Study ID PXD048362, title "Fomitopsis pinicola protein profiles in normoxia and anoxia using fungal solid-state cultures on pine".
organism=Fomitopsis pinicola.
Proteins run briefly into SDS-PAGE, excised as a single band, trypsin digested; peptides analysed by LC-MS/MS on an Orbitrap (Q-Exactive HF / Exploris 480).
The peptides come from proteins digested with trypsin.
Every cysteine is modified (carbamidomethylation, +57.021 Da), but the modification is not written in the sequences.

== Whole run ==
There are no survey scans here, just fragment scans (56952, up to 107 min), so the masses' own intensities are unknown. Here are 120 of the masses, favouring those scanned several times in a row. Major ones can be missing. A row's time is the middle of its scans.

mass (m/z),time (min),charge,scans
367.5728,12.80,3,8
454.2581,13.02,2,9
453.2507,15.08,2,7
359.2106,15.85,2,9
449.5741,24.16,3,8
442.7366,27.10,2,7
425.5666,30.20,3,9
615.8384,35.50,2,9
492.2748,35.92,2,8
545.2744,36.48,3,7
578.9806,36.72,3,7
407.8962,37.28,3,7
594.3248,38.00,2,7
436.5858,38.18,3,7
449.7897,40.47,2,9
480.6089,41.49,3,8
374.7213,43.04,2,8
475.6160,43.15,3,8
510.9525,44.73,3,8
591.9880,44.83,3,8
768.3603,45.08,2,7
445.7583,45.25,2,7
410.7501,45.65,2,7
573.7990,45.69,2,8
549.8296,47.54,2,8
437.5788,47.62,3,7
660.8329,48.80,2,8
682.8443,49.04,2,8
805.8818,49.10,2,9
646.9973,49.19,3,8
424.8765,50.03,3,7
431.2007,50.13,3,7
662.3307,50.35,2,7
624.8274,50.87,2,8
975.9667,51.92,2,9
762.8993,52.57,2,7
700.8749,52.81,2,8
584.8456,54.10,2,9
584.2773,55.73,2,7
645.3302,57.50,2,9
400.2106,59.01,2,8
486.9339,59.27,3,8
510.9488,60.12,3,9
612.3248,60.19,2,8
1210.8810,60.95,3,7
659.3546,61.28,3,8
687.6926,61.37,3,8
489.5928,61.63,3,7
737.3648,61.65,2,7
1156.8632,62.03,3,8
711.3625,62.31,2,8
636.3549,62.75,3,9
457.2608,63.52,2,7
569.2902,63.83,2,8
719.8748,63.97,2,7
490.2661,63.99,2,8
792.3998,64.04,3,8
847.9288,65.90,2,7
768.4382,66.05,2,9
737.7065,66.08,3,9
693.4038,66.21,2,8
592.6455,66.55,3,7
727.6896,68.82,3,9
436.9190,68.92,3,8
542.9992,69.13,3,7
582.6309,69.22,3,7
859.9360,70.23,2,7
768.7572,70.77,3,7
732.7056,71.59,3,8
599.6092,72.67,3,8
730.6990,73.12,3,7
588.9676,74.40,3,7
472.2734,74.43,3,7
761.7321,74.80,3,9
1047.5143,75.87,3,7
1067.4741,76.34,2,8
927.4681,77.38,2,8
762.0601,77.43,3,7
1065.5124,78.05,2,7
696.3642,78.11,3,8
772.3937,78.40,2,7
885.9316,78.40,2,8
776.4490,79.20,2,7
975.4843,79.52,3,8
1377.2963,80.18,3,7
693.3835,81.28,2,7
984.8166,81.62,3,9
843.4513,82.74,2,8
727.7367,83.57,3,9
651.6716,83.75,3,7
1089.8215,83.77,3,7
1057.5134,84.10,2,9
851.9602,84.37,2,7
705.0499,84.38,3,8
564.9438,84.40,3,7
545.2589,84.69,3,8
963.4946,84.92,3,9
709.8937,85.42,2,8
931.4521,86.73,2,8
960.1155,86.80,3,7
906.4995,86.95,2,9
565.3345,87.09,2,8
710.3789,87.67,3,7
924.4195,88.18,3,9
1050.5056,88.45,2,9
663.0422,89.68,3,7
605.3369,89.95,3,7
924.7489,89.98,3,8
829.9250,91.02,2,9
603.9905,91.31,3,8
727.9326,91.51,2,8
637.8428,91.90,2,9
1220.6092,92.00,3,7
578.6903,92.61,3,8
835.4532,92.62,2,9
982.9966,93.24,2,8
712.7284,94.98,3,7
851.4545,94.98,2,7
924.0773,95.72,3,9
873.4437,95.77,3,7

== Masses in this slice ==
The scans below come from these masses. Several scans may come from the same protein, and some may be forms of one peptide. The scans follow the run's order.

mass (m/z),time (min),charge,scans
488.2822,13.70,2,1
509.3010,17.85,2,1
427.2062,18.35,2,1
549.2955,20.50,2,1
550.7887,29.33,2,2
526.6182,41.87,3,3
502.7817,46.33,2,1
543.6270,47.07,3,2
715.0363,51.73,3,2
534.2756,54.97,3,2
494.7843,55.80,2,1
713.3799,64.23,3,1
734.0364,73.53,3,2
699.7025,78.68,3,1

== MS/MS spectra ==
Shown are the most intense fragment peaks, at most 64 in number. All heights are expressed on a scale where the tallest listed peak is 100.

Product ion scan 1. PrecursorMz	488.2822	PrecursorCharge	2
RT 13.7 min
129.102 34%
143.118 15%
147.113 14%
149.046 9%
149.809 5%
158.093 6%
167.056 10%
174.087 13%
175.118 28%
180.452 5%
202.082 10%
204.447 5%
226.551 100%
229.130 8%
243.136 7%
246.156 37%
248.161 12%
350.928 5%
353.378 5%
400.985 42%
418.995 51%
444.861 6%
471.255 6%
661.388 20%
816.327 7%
Possible sequences: no confident match

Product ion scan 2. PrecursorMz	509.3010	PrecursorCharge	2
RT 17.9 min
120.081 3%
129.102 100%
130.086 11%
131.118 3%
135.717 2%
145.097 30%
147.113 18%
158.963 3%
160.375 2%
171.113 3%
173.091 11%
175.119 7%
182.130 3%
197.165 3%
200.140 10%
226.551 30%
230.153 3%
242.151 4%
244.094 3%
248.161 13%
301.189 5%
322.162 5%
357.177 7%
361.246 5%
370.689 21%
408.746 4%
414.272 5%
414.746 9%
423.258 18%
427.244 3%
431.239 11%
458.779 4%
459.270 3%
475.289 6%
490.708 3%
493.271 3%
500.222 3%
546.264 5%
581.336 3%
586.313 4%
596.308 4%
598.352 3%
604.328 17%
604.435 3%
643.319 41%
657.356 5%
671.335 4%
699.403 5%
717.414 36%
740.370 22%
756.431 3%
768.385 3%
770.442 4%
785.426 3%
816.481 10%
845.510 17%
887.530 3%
Possible sequences:
1. AKTIEQVTK 0.99
Annotated peaks:
- 129.102: y1-H2O
- 130.086: y1-NH3
- 147.113: y1
- 182.130: b2-H2O
- 200.140: b2
- 230.153: y2-H2O
- 248.161: y2
- 301.189: b3
- 357.177: int EQV
- 414.272: b4
- 427.244: b8-H2O^2
- 475.289: y4
- 586.313: y5-H2O
- 604.328: y5
- 699.403: y6-H2O
- 717.414: y6
- 770.442: b7

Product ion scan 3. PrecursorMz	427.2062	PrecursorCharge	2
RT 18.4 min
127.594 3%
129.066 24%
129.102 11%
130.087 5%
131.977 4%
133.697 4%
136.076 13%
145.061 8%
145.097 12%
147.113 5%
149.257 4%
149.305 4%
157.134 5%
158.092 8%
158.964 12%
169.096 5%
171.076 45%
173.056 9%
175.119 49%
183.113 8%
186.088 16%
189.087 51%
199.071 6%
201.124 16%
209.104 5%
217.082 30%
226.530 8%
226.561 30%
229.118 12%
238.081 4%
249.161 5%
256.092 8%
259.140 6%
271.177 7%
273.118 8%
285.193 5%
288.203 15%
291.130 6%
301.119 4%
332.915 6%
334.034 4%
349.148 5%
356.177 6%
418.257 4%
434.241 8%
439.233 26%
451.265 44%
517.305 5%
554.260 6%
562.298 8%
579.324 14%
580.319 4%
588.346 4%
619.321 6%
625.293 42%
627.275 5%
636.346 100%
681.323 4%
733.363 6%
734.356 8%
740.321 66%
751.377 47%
Possible sequences:
1. IDADYTR 0.85
Annotated peaks:
- 136.076: Imm-Y
- 158.092: y1-NH3
- 175.119: y1
- 201.124: a2
- 229.118: b2
- 259.140: y2-NH3
- 439.233: y3
- 554.260: y4
- 625.293: y5
- 740.321: y6

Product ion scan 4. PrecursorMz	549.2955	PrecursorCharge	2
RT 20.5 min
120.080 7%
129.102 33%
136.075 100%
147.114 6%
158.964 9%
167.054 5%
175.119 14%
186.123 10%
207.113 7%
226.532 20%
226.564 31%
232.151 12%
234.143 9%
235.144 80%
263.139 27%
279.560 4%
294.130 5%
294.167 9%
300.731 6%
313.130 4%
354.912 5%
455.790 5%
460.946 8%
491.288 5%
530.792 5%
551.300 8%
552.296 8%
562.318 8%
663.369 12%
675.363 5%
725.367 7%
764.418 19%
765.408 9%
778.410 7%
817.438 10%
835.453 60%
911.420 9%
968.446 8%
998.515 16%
Possible sequences:
1. VYATTSQLSK 0.99
Annotated peaks:
- 129.102: y1-H2O
- 136.075: Imm-Y
- 147.114: y1
- 234.143: y2
- 235.144: a2
- 263.139: b2
- 562.318: y5
- 663.369: y6
- 764.418: y7
- 817.438: y8-H2O
- 835.453: y8
- 998.515: y9

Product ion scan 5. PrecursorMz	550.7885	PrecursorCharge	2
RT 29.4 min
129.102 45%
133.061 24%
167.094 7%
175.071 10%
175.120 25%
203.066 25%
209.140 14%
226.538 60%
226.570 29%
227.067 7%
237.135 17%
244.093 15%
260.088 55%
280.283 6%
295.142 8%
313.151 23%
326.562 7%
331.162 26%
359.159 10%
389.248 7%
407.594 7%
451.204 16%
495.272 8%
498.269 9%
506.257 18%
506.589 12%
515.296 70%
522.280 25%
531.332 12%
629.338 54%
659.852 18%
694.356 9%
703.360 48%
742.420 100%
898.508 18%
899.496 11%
Possible sequences:
1. SDGVLNPSGVR 0.99
Annotated peaks:
- 175.071: a2
- 175.120: y1
- 203.066: b2
- 260.088: b3
- 331.162: a4
- 359.159: b4
- 498.269: y5-NH3
- 515.296: y5
- 629.338: y6
- 742.420: y7
- 898.508: y9

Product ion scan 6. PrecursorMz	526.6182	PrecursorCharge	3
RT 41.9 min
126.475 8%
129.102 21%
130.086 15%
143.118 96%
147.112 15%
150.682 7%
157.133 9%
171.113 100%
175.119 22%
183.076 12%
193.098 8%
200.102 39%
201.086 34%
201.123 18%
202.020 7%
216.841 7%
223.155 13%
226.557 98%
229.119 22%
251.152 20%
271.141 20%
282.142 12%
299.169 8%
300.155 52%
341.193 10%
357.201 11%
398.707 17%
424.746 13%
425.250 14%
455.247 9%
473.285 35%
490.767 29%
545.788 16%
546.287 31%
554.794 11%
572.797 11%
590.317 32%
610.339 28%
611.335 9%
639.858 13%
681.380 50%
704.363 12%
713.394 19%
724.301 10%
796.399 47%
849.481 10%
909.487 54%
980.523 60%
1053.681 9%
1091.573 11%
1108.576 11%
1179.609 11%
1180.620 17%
Possible sequences:
1. VAEVAQALDAHGLQR 0.99
Annotated peaks:
- 143.118: a2
- 171.113: b2
- 175.119: y1
- 183.076: int AE-H2O
- 200.102: int AQ
- 201.086: int AE
- 201.123: int EV-CO
- 229.119: int EV
- 271.141: int AQA
- 282.142: b3-H2O
- 299.169: int VAQ
- 300.155: b3
- 341.193: y6^2
- 398.707: y7^2
- 455.247: y8^2
- 473.285: y4
- 490.767: y9^2
- 545.788: y10-H2O^2
- 546.287: y10-NH3^2
- 554.794: y10^2
- 572.797: b12-H2O^2
- 590.317: y11^2
- 610.339: y5
- 639.858: y12^2
- 681.380: y6
- 704.363: y13^2
- 796.399: y7
- 909.487: y8
- 980.523: y9
- 1091.573: y10-NH3
- 1108.576: y10
- 1179.609: y11

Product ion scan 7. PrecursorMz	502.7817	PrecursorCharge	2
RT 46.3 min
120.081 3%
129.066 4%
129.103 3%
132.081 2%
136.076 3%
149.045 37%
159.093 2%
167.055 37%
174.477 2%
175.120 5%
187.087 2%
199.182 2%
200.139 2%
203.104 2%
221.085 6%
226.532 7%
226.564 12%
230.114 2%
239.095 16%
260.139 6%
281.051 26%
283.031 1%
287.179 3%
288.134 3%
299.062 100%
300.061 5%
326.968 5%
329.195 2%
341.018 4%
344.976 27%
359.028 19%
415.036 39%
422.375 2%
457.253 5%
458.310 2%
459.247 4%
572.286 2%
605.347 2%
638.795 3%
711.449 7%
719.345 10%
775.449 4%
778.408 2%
Possible sequences:
1. TQGLM(ox)ILGR 0.90
Annotated peaks:
- 175.120: y1
- 230.114: b2
- 458.310: y4
- 605.347: y5
- 711.449: y7-CH4SO
- 775.449: y7

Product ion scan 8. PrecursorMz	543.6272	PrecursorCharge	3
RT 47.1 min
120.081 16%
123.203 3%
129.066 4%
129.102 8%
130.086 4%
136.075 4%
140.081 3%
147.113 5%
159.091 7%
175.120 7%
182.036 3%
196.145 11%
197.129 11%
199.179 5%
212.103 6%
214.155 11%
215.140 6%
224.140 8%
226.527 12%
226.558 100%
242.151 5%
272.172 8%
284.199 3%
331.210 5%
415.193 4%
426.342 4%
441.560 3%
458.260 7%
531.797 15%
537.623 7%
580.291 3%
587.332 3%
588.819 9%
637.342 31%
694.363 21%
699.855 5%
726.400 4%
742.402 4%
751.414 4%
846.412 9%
Possible sequences:
1. QLNPNFTAPARPFR 0.90
Annotated peaks:
- 120.081: Imm-F
- 175.120: y1
- 214.155: a2
- 224.140: b2-H2O
- 242.151: b2
- 458.260: y8^2
- 531.797: y9^2
- 537.623: parent-H2O^3
- 588.819: y10^2
- 637.342: y11^2
- 694.363: y12^2
- 726.400: y6-NH3
- 742.402: y13-NH3^2

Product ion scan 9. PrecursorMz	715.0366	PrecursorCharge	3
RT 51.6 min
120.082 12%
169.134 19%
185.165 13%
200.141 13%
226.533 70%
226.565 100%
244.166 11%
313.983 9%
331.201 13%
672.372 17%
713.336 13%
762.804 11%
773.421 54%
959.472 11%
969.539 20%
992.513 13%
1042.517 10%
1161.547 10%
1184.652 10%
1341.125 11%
Possible sequences:
1. NLGQHYFVTNPVTGQGVSPK 0.90
Annotated peaks:
- 120.082: Imm-F
- 200.141: a2
- 244.166: y2
- 331.201: y3
- 672.372: y7
- 713.336: b6
- 773.421: y8
- 959.472: b8
- 969.539: y10
- 1042.517: b9-H2O

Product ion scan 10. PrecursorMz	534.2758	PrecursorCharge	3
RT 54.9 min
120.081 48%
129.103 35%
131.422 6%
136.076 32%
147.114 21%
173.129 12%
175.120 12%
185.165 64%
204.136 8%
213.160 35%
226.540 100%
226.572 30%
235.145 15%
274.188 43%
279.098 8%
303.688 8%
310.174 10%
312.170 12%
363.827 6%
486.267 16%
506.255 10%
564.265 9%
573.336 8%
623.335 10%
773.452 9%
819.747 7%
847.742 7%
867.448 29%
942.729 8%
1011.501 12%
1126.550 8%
Possible sequences:
1. IVVYDGSPFHPDVR 0.99
Annotated peaks:
- 120.081: Imm-F
- 136.076: Imm-Y
- 175.120: y1
- 185.165: a2
- 213.160: b2
- 274.188: y2
- 279.098: int YD
- 312.170: y5^2
- 486.267: y4
- 506.255: y9^2
- 623.335: y5
- 867.448: y7
- 1011.501: y9

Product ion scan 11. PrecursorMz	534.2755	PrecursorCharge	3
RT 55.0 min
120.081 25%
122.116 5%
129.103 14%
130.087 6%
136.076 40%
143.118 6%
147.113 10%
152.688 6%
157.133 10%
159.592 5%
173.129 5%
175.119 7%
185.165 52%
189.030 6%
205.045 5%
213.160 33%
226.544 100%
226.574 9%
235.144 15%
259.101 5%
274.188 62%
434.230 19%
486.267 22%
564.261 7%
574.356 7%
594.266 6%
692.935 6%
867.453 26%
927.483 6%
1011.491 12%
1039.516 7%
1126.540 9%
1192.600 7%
The same precursor as scan 10 and at about the same time. Recurring here: scan 10's b2, y1, y2, y4, y7 and y9.
Possible sequences:
1. IVVYDGSPFHPDVR 0.99
Annotated peaks:
- 120.081: Imm-F
- 136.076: Imm-Y
- 175.119: y1
- 185.165: a2
- 213.160: b2
- 274.188: y2
- 434.230: y7^2
- 486.267: y4
- 594.266: int PFHPD
- 867.453: y7
- 1011.491: y9
- 1126.540: y10

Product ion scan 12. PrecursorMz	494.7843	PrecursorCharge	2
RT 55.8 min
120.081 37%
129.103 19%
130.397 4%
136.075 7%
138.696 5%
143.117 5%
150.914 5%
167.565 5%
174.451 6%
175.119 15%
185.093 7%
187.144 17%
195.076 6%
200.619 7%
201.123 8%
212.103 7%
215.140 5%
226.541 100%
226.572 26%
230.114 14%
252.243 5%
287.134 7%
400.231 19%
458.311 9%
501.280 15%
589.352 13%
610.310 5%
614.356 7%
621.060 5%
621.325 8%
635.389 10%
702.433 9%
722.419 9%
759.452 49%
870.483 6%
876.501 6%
Compared with scan 7, this peptide measures about 15.99 Da lighter. Recurring here: scan 7's b2, y1 and y4. Shifted by that mass: that scan's y5 to 589.352, y7 to 759.452.
Possible sequences:
1. TQGLMILGR 0.99
Annotated peaks:
- 175.119: y1
- 212.103: b2-H2O
- 230.114: b2
- 287.134: b3
- 458.311: y4
- 589.352: y5
- 702.433: y6
- 759.452: y7
- 870.483: y8-NH3

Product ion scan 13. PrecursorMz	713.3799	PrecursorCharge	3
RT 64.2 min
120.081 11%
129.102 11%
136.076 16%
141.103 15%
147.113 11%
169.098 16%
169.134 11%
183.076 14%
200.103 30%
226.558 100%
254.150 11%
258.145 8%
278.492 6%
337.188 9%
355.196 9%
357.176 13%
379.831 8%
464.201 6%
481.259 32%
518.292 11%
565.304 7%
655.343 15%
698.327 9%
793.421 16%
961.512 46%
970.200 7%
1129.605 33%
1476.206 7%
Possible sequences:
1. AQVDAGLPVGTPAPAFQQGSVK 0.90
Annotated peaks:
- 120.081: Imm-F
- 129.102: y1-H2O
- 141.103: int PA-CO
- 147.113: y1
- 169.098: int PA
- 183.076: b2-NH3
- 200.103: b2
- 254.150: int PVG
- 258.145: int VGT
- 337.188: int PAPA
- 355.196: int PVGT
- 357.176: int DAGL
- 481.259: y9^2
- 518.292: y5
- 565.304: y11^2
- 655.343: b7
- 793.421: y7
- 961.512: y9
- 1129.605: y11

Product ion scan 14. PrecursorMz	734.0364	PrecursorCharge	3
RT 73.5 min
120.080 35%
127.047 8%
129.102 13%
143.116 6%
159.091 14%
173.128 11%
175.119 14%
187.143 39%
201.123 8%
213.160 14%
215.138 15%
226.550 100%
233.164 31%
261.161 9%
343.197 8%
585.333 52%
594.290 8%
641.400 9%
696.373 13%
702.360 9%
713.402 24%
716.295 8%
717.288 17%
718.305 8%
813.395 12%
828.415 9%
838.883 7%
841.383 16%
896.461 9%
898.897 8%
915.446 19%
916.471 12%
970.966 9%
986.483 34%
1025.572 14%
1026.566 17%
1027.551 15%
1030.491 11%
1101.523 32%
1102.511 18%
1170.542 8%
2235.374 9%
Possible sequences:
1. FLWNNHFAAIASDQPAIER 0.99
Annotated peaks:
- 120.080: Imm-F
- 159.091: Imm-W
- 175.119: y1
- 233.164: a2
- 261.161: b2
- 343.197: int AIAS
- 585.333: y5
- 696.373: y6-NH3
- 713.402: y6
- 828.415: y7
- 915.446: y8
- 986.483: y9
- 1030.491: b8
- 1101.523: b9

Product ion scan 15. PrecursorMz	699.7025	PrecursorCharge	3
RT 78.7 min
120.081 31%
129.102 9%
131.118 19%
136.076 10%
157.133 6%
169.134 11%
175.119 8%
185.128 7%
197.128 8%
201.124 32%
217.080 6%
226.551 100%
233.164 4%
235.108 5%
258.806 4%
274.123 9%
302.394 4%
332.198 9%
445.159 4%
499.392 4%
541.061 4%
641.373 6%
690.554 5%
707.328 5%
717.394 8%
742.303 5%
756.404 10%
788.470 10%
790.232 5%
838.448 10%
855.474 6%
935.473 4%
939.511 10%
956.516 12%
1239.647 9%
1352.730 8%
Possible sequences:
1. LCPVFQLSNVTGAGLDHLR 0.90
Annotated peaks:
- 120.081: Imm-F
- 175.119: y1
- 274.123: b2
- 838.448: y8
- 939.511: y9
- 1239.647: y12
- 1352.730: y13

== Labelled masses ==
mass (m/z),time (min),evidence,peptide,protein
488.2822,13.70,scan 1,not assigned,-
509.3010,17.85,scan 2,AKTIEQVTK,Tr-type G domain-containing protein (S8DYU7)
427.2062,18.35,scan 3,IDADYTR,Uncharacterized protein (S8DQJ9)
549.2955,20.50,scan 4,VYATTSQLSK,Uncharacterized protein (S8DQJ9)
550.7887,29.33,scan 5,SDGVLNPSGVR,Uncharacterized protein (S8FTQ8)
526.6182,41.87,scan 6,VAEVAQALDAHGLQR,Uncharacterized protein (S8FTQ8)
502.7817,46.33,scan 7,TQGLM(ox)ILGR,Uncharacterized protein (S8FTQ8)
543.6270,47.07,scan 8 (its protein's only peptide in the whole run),QLNPNFTAPARPFR,asparagine--tRNA ligase (A0A165SRT4) (rests on one peptide)
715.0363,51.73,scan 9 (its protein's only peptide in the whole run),NLGQHYFVTNPVTGQGVSPK,Malate dehydrogenase (S8FVG0) (rests on one peptide)
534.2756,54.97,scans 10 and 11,IVVYDGSPFHPDVR,Uncharacterized protein (S8FTQ8)
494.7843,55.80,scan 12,TQGLMILGR,Uncharacterized protein (S8FTQ8)
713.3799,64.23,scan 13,AQVDAGLPVGTPAPAFQQGSVK,Uncharacterized protein (S8DQJ9)
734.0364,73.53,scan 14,FLWNNHFAAIASDQPAIER,Cyclase (S8FIZ1)
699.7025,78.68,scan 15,LCPVFQLSNVTGAGLDHLR,Tr-type G domain-containing protein (S8DYU7)

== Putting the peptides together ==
- Scans 2 and 15: 2 peptides of Tr-type G domain-containing protein (FOMPIDRAFT_1052102, S8DYU7, Fomitopsis schrenkii). These scans cover residues 355-363 and 395-413 of its 617 residues.
- Scans 3, 4 and 13: 3 peptides of Uncharacterized protein (FOMPIDRAFT_1062930, S8DQJ9, Fomitopsis schrenkii). These scans cover residues 44-82 of its 193 residues.
- Scans 5, 6, 7, 10, 11 and 12: 4 peptides of Uncharacterized protein (FOMPIDRAFT_1156848, S8FTQ8, Fomitopsis schrenkii). These scans cover residues 213-227, 343-356 and 525-544 of its 678 residues.